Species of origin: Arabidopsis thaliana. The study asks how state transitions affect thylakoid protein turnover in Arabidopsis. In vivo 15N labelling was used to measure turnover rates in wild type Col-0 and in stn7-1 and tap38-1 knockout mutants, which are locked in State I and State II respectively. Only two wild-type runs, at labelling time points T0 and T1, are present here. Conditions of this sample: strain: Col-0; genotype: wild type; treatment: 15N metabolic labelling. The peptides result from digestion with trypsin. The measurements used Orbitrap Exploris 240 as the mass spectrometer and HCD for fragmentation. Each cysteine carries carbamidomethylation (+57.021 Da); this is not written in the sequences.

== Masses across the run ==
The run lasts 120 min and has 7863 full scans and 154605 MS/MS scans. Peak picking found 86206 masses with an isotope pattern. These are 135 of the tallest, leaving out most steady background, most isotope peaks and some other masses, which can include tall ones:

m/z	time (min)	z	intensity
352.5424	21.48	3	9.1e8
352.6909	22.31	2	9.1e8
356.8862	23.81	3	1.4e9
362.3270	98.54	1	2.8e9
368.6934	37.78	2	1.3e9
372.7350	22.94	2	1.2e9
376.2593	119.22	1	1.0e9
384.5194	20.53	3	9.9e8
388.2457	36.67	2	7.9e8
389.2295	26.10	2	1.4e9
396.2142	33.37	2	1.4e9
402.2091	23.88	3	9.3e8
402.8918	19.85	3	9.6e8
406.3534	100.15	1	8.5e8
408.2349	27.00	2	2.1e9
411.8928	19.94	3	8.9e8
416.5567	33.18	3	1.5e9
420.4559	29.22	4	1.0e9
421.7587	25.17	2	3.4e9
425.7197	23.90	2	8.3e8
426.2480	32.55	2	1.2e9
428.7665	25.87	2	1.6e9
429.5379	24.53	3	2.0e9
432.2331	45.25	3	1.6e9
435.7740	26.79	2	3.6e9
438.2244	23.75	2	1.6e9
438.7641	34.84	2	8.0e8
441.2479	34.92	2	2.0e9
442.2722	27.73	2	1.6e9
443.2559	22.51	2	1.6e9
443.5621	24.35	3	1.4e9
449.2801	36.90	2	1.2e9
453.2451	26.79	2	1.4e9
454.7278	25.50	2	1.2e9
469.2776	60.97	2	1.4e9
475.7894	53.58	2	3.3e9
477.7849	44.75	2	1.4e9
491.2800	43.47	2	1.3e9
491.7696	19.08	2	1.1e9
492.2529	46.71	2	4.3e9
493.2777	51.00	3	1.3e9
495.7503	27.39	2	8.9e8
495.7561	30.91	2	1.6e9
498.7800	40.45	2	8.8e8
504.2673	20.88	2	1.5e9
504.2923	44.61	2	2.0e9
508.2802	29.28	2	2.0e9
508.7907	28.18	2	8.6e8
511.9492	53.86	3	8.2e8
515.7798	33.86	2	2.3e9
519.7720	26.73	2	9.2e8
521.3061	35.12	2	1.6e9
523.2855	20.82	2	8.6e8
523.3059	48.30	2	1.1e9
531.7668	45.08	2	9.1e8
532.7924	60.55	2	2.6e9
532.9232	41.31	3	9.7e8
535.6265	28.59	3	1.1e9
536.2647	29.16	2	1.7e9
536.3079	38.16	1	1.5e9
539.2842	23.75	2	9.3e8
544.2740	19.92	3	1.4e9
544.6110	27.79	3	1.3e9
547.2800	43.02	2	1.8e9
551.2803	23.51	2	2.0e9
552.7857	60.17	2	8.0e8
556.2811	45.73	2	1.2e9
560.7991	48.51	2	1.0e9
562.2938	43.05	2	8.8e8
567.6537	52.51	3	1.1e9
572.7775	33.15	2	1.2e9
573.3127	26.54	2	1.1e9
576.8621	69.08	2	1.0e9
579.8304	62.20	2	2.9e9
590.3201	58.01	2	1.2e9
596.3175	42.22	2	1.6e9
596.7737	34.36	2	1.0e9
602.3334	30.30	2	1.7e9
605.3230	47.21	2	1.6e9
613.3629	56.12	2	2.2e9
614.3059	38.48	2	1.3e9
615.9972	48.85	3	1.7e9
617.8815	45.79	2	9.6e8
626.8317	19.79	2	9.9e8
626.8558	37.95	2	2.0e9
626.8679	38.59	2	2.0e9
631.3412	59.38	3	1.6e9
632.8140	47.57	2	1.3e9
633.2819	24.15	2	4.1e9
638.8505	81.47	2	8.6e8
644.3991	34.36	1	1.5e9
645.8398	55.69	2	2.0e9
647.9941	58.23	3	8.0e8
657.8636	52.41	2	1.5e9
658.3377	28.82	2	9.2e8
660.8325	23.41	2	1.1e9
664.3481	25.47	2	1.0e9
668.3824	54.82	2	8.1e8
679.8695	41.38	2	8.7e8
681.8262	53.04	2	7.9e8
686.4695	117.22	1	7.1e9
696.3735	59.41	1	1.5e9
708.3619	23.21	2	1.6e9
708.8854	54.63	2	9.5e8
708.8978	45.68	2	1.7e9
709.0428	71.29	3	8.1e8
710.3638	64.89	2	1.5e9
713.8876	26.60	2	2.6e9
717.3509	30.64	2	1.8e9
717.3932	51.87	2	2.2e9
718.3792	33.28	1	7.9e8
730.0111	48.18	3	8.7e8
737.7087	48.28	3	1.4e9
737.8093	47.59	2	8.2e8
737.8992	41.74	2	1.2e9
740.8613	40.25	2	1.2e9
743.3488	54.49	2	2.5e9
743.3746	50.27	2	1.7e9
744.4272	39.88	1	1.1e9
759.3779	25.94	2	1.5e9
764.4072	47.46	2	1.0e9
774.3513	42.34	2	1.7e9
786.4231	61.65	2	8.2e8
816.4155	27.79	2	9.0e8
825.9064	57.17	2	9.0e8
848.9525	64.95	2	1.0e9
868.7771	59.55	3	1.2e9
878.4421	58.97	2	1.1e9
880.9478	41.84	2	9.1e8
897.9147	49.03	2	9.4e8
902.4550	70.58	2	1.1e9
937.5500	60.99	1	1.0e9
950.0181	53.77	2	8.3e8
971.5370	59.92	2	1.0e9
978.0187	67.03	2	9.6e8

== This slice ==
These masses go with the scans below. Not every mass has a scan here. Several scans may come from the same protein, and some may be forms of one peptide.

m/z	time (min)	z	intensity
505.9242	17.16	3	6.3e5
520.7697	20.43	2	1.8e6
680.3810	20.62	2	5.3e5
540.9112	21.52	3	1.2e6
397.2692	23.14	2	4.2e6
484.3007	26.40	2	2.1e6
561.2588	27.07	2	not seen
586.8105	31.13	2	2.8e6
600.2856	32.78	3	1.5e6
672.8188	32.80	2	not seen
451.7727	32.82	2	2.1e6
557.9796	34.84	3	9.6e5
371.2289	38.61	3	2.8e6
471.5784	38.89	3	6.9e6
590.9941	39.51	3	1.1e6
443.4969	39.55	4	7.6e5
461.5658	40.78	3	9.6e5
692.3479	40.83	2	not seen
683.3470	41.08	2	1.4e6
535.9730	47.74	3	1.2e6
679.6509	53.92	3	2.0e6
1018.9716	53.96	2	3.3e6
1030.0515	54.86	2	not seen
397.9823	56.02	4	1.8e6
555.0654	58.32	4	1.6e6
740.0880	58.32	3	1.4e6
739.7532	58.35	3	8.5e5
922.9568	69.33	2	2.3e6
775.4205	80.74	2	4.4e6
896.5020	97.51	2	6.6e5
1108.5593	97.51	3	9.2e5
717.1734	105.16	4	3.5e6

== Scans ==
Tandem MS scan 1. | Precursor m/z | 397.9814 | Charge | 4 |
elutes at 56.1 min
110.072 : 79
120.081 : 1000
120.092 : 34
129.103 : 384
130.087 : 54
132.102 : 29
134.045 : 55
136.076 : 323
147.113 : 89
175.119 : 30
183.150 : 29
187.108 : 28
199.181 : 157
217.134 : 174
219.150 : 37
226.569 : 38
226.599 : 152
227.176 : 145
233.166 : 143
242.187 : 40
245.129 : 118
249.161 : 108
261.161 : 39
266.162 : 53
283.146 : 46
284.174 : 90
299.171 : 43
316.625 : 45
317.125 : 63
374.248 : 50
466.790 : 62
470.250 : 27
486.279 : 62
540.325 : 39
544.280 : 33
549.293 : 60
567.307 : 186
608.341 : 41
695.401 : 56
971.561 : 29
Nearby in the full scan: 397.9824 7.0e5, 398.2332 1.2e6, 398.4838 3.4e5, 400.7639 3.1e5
Annotation: 147.113 is y1+, 284.174 is y2+, 470.250 is y3+, 567.307 is y4+, 695.401 is y5+, 971.561 is y7+, 486.279 is y7++, 608.341 is y9++, 227.176 is b2+, 374.248 is b3+, 129.103 is y1-H2O+, 130.087 is y1-NH3+, 266.162 is y2-H2O+, 549.293 is y4-H2O+, 199.181 is a2+, 217.134 is FP-CO internal, 233.166 is LF-CO internal, 242.187 is LK internal, 245.129 is FP internal, 261.161 is LF internal, 110.072 is imm. H, 120.081 is imm. F, 136.076 is imm. Y
Proposed sequence: ILFPFYLKPWHK, 0.99
From: Protein TIC 214 (TIC214, P56785)

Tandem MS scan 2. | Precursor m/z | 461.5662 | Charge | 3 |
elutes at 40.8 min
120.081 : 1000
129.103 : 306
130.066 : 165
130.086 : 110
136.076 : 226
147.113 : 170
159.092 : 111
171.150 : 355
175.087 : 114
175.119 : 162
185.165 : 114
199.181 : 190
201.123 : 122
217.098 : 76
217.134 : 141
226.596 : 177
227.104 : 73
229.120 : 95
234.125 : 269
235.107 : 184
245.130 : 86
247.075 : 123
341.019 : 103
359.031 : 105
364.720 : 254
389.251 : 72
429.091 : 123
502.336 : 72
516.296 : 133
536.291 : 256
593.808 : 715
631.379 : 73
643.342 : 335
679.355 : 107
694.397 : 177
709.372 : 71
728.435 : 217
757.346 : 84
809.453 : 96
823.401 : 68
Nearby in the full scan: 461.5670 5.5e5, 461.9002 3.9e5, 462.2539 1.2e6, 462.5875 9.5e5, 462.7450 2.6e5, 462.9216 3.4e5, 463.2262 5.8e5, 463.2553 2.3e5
Annotation: 147.113 is y1+, 389.251 is y3+, 502.336 is y4+, 631.379 is y5+, 728.435 is y6+, 364.720 is y6++, 129.103 is y1-H2O+, 130.086 is y1-NH3+, 234.125 is a2+, 120.081 is imm. F
Proposed sequence: NFMDFPEINKK, 0.99
From: Protein TIC 214 (TIC214, P56785)

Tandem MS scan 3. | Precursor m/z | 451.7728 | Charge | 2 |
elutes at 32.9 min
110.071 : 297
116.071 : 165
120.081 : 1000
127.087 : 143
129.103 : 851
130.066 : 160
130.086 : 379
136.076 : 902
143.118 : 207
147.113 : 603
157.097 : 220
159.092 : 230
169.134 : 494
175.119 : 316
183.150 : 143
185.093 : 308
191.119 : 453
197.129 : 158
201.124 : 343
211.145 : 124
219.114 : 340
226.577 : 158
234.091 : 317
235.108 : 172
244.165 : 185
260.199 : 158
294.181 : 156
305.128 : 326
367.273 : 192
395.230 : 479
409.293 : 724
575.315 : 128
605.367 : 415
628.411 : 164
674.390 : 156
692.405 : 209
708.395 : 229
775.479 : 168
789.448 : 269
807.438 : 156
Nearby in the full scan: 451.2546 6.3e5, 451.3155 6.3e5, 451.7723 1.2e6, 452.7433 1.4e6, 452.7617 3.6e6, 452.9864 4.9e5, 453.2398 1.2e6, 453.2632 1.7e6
Annotation: 147.113 is y1+, 605.367 is y5+, 692.405 is y6+, 789.448 is y7+, 211.145 is b2+, 395.230 is b4+, 129.103 is y1-H2O+, 130.086 is y1-NH3+, 294.181 is y5-H2O++, 674.390 is y6-H2O+, 183.150 is a2+, 120.081 is imm. F
Proposed sequence: IPSPIFTK, 0.98
From: Protein TIC 214 (TIC214, P56785)

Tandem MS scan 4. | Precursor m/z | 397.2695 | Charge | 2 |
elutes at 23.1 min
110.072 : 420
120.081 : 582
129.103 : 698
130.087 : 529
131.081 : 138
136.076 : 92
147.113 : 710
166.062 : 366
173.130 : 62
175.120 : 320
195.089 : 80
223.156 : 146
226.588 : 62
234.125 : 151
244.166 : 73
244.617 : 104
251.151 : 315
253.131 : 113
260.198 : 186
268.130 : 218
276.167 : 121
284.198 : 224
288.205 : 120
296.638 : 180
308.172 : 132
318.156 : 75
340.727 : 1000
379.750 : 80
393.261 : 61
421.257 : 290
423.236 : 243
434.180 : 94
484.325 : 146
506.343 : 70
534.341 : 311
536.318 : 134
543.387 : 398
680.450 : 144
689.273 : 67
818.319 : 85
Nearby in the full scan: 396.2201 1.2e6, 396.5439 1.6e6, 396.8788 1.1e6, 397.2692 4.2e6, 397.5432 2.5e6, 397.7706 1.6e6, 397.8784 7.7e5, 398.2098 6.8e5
Annotation: 147.113 is y1+, 260.198 is y2+, 543.387 is y5+, 680.450 is y6+, 340.727 is y6++, 251.151 is b2+, 308.172 is b3+, 421.257 is b4+, 534.341 is b5+, 129.103 is y1-H2O+, 130.087 is y1-NH3+, 223.156 is a2+, 393.261 is a4+, 506.343 is a5+, 195.089 is HG internal, 284.198 is GLL internal, 110.072 is imm. H
Proposed sequence: IHGLLLK, 0.98
From: Protein TIC 214 (TIC214, P56785) (or a close relative)

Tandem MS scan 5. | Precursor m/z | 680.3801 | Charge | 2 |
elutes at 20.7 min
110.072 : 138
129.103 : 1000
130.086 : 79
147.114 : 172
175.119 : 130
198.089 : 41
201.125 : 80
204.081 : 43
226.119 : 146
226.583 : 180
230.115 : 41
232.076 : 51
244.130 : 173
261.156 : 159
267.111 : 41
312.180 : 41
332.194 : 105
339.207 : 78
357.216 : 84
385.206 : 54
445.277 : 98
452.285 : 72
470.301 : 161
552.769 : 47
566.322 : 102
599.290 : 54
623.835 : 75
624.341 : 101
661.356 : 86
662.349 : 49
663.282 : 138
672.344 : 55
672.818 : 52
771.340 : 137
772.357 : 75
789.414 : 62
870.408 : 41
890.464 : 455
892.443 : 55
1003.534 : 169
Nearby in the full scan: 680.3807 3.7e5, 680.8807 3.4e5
Annotation: 147.114 is y1+, 261.156 is y2+, 332.194 is y3+, 445.277 is y4+, 661.356 is y6+, 789.414 is y7+, 890.464 is y8+, 1003.534 is y9+, 566.322 is y10++, 623.835 is y11++, 357.216 is b3+, 470.301 is b4+, 129.103 is y1-H2O+, 130.086 is y1-NH3+, 244.130 is y2-NH3+, 339.207 is b3-H2O+, 452.285 is b4-H2O+, 201.125 is a2+, 230.115 is TQ internal, 624.341 is y11++ 13C
Proposed sequence: IDKITQTDLANK, 0.99
From: Protein TIC 214 (TIC214, P56785)

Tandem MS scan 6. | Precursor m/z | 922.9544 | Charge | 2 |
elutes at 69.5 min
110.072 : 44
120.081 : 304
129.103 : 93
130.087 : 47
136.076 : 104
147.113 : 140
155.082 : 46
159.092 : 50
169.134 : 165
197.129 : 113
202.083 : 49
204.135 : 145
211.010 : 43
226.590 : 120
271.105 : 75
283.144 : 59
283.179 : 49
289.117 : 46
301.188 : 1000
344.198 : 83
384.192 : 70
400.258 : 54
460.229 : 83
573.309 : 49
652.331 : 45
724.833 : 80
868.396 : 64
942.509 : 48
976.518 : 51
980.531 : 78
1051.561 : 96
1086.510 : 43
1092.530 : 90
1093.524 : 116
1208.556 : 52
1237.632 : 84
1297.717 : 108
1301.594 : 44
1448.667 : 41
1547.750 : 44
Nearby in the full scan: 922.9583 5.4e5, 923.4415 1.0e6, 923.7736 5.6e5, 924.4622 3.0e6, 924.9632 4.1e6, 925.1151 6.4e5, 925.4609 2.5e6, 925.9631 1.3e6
Annotation: 147.113 is y1+, 652.331 is y5+, 1092.530 is y9+, 129.103 is y1-H2O+, 130.087 is y1-NH3+, 197.129 is b2-H2O+, 344.198 is b3-H2O+, 120.081 is imm. F, 136.076 is imm. Y, 1093.524 is y9+ 13C
Proposed sequence: ITFYLDPEVDFTQEK, 0.60
From: ABC transporter D family member 2, chloroplastic (ABCC2, Q6NLC1), if the peptide is right

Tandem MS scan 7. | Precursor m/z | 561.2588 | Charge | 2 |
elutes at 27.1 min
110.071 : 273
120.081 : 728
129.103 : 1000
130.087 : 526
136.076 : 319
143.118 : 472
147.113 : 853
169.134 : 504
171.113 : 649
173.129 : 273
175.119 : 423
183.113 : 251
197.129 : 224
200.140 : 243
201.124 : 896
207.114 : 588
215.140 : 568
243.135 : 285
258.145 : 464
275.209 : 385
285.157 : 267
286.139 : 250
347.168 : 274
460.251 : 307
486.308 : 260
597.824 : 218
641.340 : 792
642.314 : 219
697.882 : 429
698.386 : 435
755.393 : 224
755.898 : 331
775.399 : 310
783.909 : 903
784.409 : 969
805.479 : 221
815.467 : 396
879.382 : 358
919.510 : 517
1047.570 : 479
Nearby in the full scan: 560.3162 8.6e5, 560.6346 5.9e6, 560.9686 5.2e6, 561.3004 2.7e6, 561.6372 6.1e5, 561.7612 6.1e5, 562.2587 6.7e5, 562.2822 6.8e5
Annotation: 175.119 is y1+, 879.382 is y7+, 243.135 is b2+, 215.140 is a2+
Proposed sequence: LEDLACMNR, 0.90
From: Protein TIC 214 (TIC214, P56785)

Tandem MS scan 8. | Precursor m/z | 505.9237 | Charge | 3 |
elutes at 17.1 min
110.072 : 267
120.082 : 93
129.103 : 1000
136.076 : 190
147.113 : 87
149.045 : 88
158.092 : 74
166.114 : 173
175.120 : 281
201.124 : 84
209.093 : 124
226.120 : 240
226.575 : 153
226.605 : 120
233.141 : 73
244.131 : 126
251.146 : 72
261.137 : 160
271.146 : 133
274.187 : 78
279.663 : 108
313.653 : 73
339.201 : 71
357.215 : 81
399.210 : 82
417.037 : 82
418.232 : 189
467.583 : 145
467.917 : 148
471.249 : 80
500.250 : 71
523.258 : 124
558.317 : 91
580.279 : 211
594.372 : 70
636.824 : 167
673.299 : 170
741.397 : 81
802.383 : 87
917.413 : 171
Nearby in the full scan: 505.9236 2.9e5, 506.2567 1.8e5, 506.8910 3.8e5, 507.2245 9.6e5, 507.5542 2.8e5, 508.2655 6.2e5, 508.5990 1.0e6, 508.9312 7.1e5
Annotation: 175.120 is y1+, 274.187 is y2+, 558.317 is y4+, 279.663 is y4++, 802.383 is y6+, 917.413 is y7+, 523.258 is y8++, 580.279 is y9++, 636.824 is y10++, 467.583 is y11+++, 244.131 is b2+, 357.215 is b3+, 158.092 is y1-NH3+, 271.146 is y4-NH3++, 226.120 is b2-H2O+, 339.201 is b3-H2O+, 500.250 is precursor-NH3+++, 110.072 is imm. H, 120.082 is imm. F, 467.917 is y11+++ 13C
Proposed sequence: DKINKDDEFHVR, 0.99
From: Protein TIC 214 (TIC214, P56785)

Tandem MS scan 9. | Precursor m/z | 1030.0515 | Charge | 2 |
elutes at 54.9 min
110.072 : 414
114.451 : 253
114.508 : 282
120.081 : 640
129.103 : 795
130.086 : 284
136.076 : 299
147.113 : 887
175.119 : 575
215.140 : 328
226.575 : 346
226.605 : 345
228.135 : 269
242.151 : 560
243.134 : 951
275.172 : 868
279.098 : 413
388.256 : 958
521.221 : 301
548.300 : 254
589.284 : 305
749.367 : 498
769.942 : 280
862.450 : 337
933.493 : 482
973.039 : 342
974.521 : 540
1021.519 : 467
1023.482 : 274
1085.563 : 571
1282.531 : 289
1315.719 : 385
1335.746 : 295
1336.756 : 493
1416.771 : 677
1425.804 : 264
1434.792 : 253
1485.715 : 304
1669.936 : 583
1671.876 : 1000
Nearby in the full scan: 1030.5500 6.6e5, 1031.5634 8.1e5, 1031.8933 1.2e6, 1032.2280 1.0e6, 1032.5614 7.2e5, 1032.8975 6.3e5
Annotation: 147.113 is y1+, 275.172 is y3+, 388.256 is y4+, 1085.563 is y12+, 769.942 is y16++, 279.098 is b2+, 521.221 is b4+, 974.521 is b8+, 129.103 is y1-H2O+, 130.086 is y1-NH3+, 242.151 is IGA internal, 136.076 is imm. Y
Proposed sequence: DYLEIALRPVQGSGGDIGAK, 0.90
From: Guanylate-binding family protein (GBPL3, F4KG14)

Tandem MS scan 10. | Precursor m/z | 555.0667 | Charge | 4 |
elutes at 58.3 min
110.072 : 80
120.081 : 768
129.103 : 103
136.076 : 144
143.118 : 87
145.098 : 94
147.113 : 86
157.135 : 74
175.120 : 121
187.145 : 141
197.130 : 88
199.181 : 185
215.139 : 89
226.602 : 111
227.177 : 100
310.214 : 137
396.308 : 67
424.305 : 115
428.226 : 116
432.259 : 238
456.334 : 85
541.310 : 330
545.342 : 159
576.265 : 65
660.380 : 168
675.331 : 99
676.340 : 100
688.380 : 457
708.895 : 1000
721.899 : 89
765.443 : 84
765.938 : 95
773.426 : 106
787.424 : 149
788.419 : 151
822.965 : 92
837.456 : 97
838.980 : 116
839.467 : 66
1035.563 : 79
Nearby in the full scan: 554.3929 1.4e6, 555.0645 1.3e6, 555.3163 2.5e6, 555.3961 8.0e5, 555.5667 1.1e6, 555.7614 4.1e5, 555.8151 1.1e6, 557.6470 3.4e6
Annotation: 175.120 is y1+, 432.259 is y4+, 545.342 is y5+, 1035.563 is y9+, 708.895 is y12++, 765.443 is y13++, 838.980 is y14++, 428.226 is b4+, 541.310 is b5+, 688.380 is b6+, 721.899 is b12++, 787.424 is b13++, 120.081 is imm. F, 136.076 is imm. Y, 765.938 is y13++ 13C
Proposed sequence: RGDVLFLPQRPYMVLGSLR, 0.99
From: ABC transporter D family member 2, chloroplastic (ABCC2, Q6NLC1)

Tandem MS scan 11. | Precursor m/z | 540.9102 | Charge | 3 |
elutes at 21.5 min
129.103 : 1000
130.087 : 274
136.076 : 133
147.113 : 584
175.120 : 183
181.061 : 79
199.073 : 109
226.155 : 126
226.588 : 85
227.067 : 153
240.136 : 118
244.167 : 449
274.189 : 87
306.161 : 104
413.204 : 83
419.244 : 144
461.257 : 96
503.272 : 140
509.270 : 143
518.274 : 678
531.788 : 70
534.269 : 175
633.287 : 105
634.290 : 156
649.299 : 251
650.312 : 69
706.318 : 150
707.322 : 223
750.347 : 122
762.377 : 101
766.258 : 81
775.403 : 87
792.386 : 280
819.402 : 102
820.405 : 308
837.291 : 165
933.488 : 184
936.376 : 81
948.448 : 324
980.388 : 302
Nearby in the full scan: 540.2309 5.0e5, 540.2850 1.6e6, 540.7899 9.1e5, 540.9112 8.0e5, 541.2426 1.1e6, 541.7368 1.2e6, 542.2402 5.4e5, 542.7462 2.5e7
Annotation: 175.120 is y1+, 306.161 is y2+, 419.244 is y3+, 534.269 is y4+, 649.299 is y5+, 750.347 is y6+, 948.448 is y8+, 227.067 is b2-H2O+
Proposed sequence: EDGNEKPTTDDLMR, 0.99
From: ABC transporter D family member 2, chloroplastic (ABCC2, Q6NLC1)

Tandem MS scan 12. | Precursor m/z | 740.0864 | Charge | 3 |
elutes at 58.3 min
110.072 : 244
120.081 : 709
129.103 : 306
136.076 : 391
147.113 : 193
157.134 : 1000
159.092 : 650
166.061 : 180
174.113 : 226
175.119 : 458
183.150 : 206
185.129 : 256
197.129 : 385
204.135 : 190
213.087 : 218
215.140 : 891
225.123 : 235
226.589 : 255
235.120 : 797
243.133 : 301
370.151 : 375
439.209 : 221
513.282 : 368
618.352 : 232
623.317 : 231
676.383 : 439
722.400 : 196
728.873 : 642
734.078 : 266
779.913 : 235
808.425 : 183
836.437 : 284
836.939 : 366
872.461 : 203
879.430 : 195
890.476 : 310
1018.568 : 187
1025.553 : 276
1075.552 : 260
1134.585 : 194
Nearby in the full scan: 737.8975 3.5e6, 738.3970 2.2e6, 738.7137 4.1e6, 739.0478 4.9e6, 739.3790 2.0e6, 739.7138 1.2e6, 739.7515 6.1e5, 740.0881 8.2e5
Annotation: 175.119 is y1+, 836.939 is b14++, 734.078 is precursor-NH3+++, 120.081 is imm. F, 136.076 is imm. Y
Proposed sequence: RGDVLFLPQRPYMVLGSLR as its M+1 isotope, 0.35; KVLVQEVKSCGATSLIVGSSR, 0.10
From: ABC transporter D family member 2, chloroplastic (ABCC2, Q6NLC1), if the peptide is right

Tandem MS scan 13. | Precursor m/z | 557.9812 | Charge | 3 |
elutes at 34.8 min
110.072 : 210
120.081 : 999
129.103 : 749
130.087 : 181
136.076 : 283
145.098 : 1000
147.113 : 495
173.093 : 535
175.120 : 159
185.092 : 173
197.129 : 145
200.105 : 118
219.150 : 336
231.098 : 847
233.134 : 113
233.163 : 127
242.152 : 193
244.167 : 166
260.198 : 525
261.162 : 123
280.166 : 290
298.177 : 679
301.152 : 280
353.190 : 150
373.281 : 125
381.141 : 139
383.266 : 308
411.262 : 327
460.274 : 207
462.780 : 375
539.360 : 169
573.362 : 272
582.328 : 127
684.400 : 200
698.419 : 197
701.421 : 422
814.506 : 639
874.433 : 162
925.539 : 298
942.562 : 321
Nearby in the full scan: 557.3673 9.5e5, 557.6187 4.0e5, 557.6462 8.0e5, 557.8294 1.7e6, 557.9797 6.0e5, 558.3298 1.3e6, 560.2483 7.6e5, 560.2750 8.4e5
Annotation: 147.113 is y1+, 698.419 is y6+, 925.539 is y8+, 129.103 is y1-H2O+, 130.087 is y1-NH3+, 301.152 is b5-NH3++, 110.072 is imm. H, 120.081 is imm. F
Proposed sequence: FDKNIQNLTTVLHK as its M+1 isotope, 0.55
From: Protein TIC 214 (TIC214, P56785), if the peptide is right

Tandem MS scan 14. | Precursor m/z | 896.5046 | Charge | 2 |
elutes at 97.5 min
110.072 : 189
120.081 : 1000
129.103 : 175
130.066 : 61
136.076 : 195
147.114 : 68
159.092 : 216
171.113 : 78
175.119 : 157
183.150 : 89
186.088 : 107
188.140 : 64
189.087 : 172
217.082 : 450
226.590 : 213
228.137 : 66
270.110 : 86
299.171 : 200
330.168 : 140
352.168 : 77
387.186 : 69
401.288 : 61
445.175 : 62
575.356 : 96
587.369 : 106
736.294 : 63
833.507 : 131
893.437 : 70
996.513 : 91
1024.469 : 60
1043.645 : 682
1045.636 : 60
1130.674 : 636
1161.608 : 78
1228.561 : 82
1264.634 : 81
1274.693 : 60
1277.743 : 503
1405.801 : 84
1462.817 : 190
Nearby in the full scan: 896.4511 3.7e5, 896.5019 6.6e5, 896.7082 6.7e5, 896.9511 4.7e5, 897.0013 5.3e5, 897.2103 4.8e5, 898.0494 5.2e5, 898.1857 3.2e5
Annotation: 175.119 is y1+, 401.288 is y3+, 587.369 is y4+, 833.507 is y6+, 1043.645 is y8+, 1130.674 is y9+, 1277.743 is y10+, 1405.801 is y11+, 1462.817 is y12+, 217.082 is b2+, 330.168 is b3+, 387.186 is b4+, 189.087 is a2+, 171.113 is LG internal, 186.088 is GQ internal, 299.171 is LGQ internal, 120.081 is imm. F, 159.092 is imm. W
Proposed sequence: SELGQFSPIFVWLLR, 0.90
From: Guanylate-binding family protein (GBPL3, F4KG14)

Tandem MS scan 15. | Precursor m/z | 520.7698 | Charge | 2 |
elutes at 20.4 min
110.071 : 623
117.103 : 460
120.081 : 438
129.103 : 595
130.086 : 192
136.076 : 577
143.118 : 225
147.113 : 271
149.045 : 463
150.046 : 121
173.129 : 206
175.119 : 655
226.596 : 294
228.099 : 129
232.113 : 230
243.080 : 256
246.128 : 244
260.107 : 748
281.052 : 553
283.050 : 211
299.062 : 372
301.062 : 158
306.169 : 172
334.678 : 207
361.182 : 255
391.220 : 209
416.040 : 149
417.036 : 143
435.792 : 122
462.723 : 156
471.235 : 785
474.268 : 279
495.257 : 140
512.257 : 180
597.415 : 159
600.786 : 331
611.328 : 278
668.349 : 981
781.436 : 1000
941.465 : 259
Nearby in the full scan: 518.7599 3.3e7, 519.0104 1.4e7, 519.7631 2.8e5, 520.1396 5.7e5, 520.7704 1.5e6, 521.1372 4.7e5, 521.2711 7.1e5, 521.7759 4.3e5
Annotation: 175.119 is y1+, 361.182 is y3+, 474.268 is y4+, 611.328 is y5+, 306.169 is y5++, 668.349 is y6+, 334.678 is y6++, 781.436 is y7+, 391.220 is y7++, 941.465 is y8+, 471.235 is y8++, 260.107 is b2+, 462.723 is y8-NH3++, 232.113 is a2+, 512.257 is precursor-NH3++, 110.071 is imm. H
Proposed sequence: VCLGHIADR, 0.99
From: ABC transporter D family member 2, chloroplastic (ABCC2, Q6NLC1)

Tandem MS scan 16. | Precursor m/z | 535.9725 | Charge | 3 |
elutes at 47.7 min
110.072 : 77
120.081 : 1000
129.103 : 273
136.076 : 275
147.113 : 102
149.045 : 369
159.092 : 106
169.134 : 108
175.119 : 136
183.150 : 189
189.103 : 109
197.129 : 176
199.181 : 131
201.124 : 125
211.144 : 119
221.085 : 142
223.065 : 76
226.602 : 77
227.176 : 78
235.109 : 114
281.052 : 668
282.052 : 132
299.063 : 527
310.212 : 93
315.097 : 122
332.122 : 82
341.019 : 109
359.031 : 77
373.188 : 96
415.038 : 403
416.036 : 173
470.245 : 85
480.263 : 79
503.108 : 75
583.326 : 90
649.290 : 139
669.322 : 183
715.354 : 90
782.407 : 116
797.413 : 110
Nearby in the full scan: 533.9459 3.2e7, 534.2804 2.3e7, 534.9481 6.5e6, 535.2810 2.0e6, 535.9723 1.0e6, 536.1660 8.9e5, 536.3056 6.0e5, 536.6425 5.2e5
Annotation: 147.113 is y1+, 797.413 is y6+, 211.144 is b2+, 583.326 is b5+, 129.103 is y1-H2O+, 183.150 is a2+, 373.188 is PFQ internal, 120.081 is imm. F, 136.076 is imm. Y
Proposed sequence: LPPFQIITETYRK, 0.25; KLPPFQIITETYR, 0.20
From: Protein TIC 214 (TIC214, P56785), if the peptide is right

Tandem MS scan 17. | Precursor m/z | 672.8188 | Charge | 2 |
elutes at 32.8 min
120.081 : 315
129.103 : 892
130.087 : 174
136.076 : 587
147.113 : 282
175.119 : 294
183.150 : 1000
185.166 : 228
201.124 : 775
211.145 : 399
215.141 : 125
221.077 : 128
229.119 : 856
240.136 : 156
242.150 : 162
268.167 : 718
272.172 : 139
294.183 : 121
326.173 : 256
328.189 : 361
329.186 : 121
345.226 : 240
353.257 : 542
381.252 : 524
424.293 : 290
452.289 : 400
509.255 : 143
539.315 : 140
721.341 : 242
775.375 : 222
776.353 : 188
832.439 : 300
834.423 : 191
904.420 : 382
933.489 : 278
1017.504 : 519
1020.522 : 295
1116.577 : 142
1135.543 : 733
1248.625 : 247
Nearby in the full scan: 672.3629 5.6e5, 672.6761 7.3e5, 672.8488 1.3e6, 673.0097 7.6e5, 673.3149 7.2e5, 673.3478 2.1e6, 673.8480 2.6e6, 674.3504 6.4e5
Annotation: 175.119 is y1+, 776.353 is y6+, 240.136 is b2+
Proposed sequence: (-17.03)-QKTDLEDELDR, 0.90
From: Guanylate-binding family protein (GBPL3, F4KG14)
Another precursor seems to contribute: DLVIESHDAAFK (2+), giving 147.113 is y1+, 229.119 is b2+, 294.183 is y2+, 328.189 is b3+, 775.375 is y7+, 904.420 is y8+, 1017.504 is y9+

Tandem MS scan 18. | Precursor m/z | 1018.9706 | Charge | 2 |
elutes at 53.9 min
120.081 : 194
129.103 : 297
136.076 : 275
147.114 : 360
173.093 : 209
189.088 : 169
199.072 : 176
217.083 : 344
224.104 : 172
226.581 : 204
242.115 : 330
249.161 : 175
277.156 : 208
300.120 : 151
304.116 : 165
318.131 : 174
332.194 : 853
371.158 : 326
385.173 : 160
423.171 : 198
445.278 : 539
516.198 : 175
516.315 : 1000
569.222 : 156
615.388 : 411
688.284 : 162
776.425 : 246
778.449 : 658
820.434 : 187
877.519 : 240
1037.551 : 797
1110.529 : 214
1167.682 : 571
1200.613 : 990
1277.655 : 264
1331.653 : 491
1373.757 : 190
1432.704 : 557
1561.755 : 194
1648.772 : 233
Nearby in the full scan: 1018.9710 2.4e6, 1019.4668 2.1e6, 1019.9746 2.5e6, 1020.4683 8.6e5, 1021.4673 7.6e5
Annotation: 147.114 is y1+, 332.194 is y3+, 445.278 is y4+, 516.315 is y5+, 615.388 is y6+, 778.449 is y7+, 877.519 is y8+, 1037.551 is y9+, 1200.613 is y10+, 1331.653 is y11+, 1432.704 is y12+, 1561.755 is y13+, 1648.772 is y14+, 173.093 is b2+, 129.103 is y1-H2O+, 242.115 is b3-H2O+, 371.158 is b4-H2O+, 688.284 is b7-H2O+, 189.088 is TS internal, 199.072 is SE-H2O internal, 217.083 is SE internal, 300.120 is TSE-H2O internal, 304.116 is SES internal, 318.131 is TSE internal, 423.171 is YCV internal, 136.076 is imm. Y
Proposed sequence: ATSESETMYCVYVAIGQK, 0.99
From: ATP synthase subunit alpha, mitochondrial (ATPA, P92549)

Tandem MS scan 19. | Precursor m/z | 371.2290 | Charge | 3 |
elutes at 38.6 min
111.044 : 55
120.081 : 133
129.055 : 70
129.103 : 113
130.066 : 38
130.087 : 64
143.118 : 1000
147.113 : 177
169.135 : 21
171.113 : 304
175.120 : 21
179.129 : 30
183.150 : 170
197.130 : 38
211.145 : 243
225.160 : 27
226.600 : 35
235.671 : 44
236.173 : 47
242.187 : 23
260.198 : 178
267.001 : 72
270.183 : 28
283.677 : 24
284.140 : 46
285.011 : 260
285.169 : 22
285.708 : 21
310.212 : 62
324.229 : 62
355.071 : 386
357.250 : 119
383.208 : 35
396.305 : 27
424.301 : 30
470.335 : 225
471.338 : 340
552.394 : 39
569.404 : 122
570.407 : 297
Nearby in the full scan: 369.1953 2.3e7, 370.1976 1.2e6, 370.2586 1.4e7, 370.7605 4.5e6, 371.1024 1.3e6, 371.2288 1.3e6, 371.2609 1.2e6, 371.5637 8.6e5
Annotation: 147.113 is y1+, 260.198 is y2+, 357.250 is y3+, 179.129 is y3++, 470.335 is y4+, 235.671 is y4++, 569.404 is y5+, 129.103 is y1-H2O+, 130.087 is y1-NH3+, 242.187 is y2-H2O+
Proposed sequence: MKPWVIPIK, 0.99
From: Protein TIC 214 (TIC214, P56785)

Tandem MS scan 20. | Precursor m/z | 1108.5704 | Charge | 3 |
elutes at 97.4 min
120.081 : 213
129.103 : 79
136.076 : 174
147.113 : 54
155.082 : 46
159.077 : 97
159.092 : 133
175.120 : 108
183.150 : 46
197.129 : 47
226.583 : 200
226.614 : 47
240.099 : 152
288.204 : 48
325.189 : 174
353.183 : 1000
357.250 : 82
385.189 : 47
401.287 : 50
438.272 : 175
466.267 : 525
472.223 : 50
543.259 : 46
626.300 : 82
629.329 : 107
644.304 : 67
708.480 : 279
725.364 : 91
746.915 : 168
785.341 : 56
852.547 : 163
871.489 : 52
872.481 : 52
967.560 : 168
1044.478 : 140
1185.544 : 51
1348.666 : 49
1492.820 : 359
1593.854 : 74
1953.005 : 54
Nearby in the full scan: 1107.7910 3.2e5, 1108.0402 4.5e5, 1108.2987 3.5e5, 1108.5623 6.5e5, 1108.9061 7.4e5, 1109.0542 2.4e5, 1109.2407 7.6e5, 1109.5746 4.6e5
Annotation: 175.120 is y1+, 288.204 is y2+, 401.287 is y3+, 708.480 is y6+, 852.547 is y8+, 967.560 is y9+, 1492.820 is y15+, 746.915 is y15++, 1593.854 is y16+, 1953.005 is y19+, 240.099 is b2+, 353.183 is b3+, 466.267 is b4+, 629.329 is b5+, 325.189 is a3+, 438.272 is a4+, 155.082 is PG internal, 159.077 is SA internal, 385.189 is PTW internal, 472.223 is PTWS internal, 543.259 is PTWSA internal, 644.304 is PTWSAT internal, 136.076 is imm. Y, 159.092 is imm. W
Proposed sequence: (-17.03)-QQLLYPTWSATVEETTPGGSNIDGSPPLLIR, 0.90
From: ABC transporter D family member 2, chloroplastic (ABCC2, Q6NLC1)

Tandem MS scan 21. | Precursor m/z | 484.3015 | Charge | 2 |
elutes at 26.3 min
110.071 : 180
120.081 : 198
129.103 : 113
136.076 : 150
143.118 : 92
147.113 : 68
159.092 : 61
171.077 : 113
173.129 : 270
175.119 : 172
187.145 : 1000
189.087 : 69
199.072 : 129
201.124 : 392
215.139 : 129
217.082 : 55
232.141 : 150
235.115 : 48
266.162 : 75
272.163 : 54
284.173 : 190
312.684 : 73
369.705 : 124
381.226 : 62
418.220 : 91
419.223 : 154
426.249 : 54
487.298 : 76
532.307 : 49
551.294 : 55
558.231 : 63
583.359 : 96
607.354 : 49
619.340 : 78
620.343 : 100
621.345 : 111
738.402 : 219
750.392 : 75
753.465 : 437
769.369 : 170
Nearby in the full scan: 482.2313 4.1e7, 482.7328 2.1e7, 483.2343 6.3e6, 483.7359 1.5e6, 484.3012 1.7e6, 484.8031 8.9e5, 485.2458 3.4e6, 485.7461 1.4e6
Annotation: 147.113 is y1+, 284.173 is y2+, 583.359 is y5+, 753.465 is y7+, 215.139 is b2+, 272.163 is b3+, 129.103 is y1-H2O+, 266.162 is y2-H2O+, 187.145 is a2+, 110.071 is imm. H
Proposed sequence: TIGISLVHK, 0.99
From: Protein TIC 214 (TIC214, P56785)

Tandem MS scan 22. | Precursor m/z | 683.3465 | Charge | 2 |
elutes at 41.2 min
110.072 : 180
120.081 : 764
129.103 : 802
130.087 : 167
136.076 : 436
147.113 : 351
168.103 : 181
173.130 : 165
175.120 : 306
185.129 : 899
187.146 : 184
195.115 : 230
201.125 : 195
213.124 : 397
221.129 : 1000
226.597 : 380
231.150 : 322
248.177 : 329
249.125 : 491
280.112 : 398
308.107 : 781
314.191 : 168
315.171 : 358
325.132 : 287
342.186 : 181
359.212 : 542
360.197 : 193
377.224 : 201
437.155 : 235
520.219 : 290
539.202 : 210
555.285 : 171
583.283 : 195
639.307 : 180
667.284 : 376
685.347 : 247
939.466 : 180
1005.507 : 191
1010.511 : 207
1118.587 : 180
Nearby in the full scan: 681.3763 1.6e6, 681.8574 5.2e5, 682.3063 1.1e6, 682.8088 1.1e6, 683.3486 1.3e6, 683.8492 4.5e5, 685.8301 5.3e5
Annotation: 147.113 is y1+, 249.125 is b2+, 129.103 is y1-H2O+, 130.087 is y1-NH3+, 221.129 is a2+, 120.081 is imm. F
Proposed sequence: TFLNSEVNQWK, 0.60
From: Protein TIC 214 (TIC214, P56785), if the peptide is right

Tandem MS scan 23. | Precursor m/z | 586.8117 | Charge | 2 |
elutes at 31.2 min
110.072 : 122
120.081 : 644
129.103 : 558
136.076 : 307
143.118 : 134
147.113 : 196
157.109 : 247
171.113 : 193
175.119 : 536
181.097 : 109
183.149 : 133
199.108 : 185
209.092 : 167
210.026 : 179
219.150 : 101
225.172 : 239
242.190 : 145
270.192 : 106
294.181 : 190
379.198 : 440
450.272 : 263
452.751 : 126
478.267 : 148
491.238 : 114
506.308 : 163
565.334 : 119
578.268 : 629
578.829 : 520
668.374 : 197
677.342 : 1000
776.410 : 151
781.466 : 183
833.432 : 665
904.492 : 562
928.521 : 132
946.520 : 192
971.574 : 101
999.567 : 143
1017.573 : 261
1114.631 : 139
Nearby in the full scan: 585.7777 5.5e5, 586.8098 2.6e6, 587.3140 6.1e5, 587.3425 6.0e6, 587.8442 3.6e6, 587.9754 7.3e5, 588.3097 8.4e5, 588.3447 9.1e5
Annotation: 175.119 is y1+, 491.238 is y4+, 578.268 is y5+, 677.342 is y6+, 776.410 is y7+, 833.432 is y8+, 946.520 is y9+, 157.109 is y1-H2O+, 209.092 is b2-H2O+, 379.198 is b4-H2O+, 478.267 is b5-H2O+, 199.108 is a2+, 143.118 is IG-CO internal, 171.113 is IG internal
Proposed sequence: EPIGVVSVCGR, 0.99
From: Guanylate-binding family protein (GBPL3, F4KG14)

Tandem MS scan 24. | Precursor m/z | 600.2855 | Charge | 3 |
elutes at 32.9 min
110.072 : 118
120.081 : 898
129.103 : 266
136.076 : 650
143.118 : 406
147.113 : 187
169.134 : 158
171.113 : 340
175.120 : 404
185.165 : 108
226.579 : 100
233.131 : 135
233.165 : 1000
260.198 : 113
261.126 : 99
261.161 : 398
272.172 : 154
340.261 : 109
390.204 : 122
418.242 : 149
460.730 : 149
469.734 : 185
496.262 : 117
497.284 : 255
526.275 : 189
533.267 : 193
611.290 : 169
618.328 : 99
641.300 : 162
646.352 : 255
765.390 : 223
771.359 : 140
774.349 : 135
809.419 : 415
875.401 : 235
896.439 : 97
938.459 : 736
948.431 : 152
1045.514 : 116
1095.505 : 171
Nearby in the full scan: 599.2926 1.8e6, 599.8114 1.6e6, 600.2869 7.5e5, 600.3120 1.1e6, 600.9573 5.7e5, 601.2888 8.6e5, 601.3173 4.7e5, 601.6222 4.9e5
Annotation: 175.120 is y1+, 1095.505 is y9+, 641.300 is y10++, 771.359 is y12++, 171.113 is b2+, 143.118 is a2+, 233.131 is PY-CO internal, 261.126 is PY internal, 120.081 is imm. F, 136.076 is imm. Y
Proposed sequence: VASPYWFSEDKDQAR, 0.99
From: ABC transporter D family member 2, chloroplastic (ABCC2, Q6NLC1)
Another precursor seems to contribute: ESYDM(+15.99)LGITYDSHPR (3+), giving 272.172 is y2+, 496.262 is y4+, 611.290 is y5+, 875.401 is y7+, 1045.514 is y9+

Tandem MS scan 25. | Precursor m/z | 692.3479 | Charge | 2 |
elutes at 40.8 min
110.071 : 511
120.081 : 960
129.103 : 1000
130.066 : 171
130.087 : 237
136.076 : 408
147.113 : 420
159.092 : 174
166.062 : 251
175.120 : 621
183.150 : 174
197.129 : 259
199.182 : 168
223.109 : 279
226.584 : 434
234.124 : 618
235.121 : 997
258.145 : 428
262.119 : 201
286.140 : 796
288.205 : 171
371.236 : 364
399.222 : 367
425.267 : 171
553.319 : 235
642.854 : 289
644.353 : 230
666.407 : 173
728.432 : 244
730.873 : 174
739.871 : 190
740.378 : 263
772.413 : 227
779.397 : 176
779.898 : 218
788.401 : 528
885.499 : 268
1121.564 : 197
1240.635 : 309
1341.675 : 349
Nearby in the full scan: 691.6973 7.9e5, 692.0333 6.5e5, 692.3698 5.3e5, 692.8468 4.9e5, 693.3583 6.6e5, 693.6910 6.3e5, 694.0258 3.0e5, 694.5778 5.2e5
Annotation: 147.113 is y1+, 728.432 is y6+, 1121.564 is y9+, 262.119 is b2+, 129.103 is y1-H2O+, 130.087 is y1-NH3+, 234.124 is a2+, 120.081 is imm. F
Proposed sequence: NFMDFPEINKK as its M+1 isotope, 0.60; SYTM(+15.99)LQSWPVR, 0.05
From: Protein TIC 214 (TIC214, P56785), if the peptide is right

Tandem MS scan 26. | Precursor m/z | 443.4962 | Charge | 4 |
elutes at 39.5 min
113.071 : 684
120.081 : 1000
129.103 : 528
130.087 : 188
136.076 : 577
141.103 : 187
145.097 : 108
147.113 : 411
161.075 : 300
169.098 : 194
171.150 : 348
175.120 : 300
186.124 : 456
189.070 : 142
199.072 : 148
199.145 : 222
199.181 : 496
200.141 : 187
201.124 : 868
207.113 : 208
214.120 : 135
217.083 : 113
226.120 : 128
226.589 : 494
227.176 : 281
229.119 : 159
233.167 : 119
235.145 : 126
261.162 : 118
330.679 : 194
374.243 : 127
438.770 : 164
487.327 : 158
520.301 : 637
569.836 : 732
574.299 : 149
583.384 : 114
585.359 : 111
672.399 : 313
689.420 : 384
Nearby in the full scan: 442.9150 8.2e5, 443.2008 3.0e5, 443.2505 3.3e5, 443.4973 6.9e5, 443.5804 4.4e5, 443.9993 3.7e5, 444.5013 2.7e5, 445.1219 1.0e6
Annotation: 147.113 is y1+, 374.243 is y3+, 487.327 is y4+, 229.119 is b2+, 129.103 is y1-H2O+, 130.087 is y1-NH3+, 583.384 is y5-NH3+, 201.124 is a2+
Proposed sequence: DLDLDKDKNNLINLK, 0.90
From: Protein TIC 214 (TIC214, P56785)

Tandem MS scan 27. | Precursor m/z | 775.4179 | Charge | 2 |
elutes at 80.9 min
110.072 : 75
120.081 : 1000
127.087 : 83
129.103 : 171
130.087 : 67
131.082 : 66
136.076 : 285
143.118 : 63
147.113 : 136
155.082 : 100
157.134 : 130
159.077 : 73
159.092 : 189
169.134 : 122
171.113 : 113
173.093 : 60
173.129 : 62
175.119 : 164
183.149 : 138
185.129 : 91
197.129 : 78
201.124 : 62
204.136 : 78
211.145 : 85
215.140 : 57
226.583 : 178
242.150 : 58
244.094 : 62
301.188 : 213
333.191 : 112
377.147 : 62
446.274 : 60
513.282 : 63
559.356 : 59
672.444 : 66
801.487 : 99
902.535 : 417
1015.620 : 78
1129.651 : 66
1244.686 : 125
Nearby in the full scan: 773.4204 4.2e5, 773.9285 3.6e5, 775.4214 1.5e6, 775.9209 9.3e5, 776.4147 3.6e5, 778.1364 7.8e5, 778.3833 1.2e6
Annotation: 175.119 is y1+, 333.191 is y3+, 446.274 is y4+, 559.356 is y5+, 672.444 is y6+, 801.487 is y7+, 902.535 is y8+, 1015.620 is y9+, 1244.686 is y11+, 159.077 is b2+, 131.082 is a2+, 157.134 is IA-CO internal, 185.129 is IA internal, 197.129 is LT-H2O internal, 215.140 is LT internal, 377.147 is FDN internal, 120.081 is imm. F
Proposed sequence: SAFDNLTELLIASR, 0.99
From: ABC transporter D family member 2, chloroplastic (ABCC2, Q6NLC1)

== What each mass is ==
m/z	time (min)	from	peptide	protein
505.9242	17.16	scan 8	DKINKDDEFHVR	TIC214
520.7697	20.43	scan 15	VCLGHIADR	ABCC2
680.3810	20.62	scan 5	IDKITQTDLANK	TIC214
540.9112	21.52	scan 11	EDGNEKPTTDDLMR	ABCC2
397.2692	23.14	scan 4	IHGLLLK	TIC214 (or a close relative)
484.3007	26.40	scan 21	TIGISLVHK	TIC214
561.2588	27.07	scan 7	LEDLACMNR	TIC214
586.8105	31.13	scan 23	EPIGVVSVCGR	GBPL3
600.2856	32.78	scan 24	VASPYWFSEDKDQAR	ABCC2
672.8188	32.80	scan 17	(-17.03)-QKTDLEDELDR	GBPL3
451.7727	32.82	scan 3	IPSPIFTK	TIC214
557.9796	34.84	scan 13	FDKNIQNLTTVLHK as its M+1 isotope (uncertain)	TIC214, if the peptide is right
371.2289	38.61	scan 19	MKPWVIPIK	TIC214
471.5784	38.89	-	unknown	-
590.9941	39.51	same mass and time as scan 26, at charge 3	DLDLDKDKNNLINLK	TIC214
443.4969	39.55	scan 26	DLDLDKDKNNLINLK	TIC214
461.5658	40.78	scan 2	NFMDFPEINKK	TIC214
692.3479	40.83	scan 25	NFMDFPEINKK as its M+1 isotope (uncertain)	TIC214, if the peptide is right
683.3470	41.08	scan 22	TFLNSEVNQWK (uncertain)	TIC214, if the peptide is right
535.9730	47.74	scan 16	LPPFQIITETYRK (only a guess)	TIC214, if the peptide is right
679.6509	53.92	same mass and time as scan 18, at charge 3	ATSESETMYCVYVAIGQK	ATPA
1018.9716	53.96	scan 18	ATSESETMYCVYVAIGQK	ATPA
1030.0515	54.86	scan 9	DYLEIALRPVQGSGGDIGAK	GBPL3
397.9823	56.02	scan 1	ILFPFYLKPWHK	TIC214
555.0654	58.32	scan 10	RGDVLFLPQRPYMVLGSLR	ABCC2
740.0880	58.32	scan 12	RGDVLFLPQRPYMVLGSLR as its M+1 isotope (only a guess)	ABCC2, if the peptide is right
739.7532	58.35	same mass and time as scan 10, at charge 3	RGDVLFLPQRPYMVLGSLR	ABCC2
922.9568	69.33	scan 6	ITFYLDPEVDFTQEK (uncertain)	ABCC2, if the peptide is right
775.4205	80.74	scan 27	SAFDNLTELLIASR	ABCC2
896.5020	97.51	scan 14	SELGQFSPIFVWLLR	GBPL3
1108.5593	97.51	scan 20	(-17.03)-QQLLYPTWSATVEETTPGGSNIDGSPPLLIR	ABCC2
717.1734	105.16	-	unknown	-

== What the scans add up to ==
- Scans 1, 2, 3, 4, 5, 7, 8, 19, 21 and 26: 10 peptides of Protein TIC 214 (TIC214, P56785). These scans cover residues 243-250, 300-311, 523-529, 593-603, 849-860, 1382-1393, 1432-1440, 1630-1638, 1730-1744 and 1753-1761 of its 1786 residues. 1 of the peptides could also come from a close relative. Scans 13, 16, 22 and 25 may belong here too.
- Scans 9, 14, 17 and 23: 4 peptides of Guanylate-binding family protein (GBPL3, F4KG14). These scans cover residues 68-78, 199-213, 230-249 and 846-856 of its 1082 residues.
- Scans 10, 11, 15, 20, 24 and 27: 6 peptides of ABC transporter D family member 2, chloroplastic (ABCC2, Q6NLC1). These scans cover residues 71-85, 298-311, 512-575 and 580-588 of its 706 residues. Scans 6 and 12 may belong here too.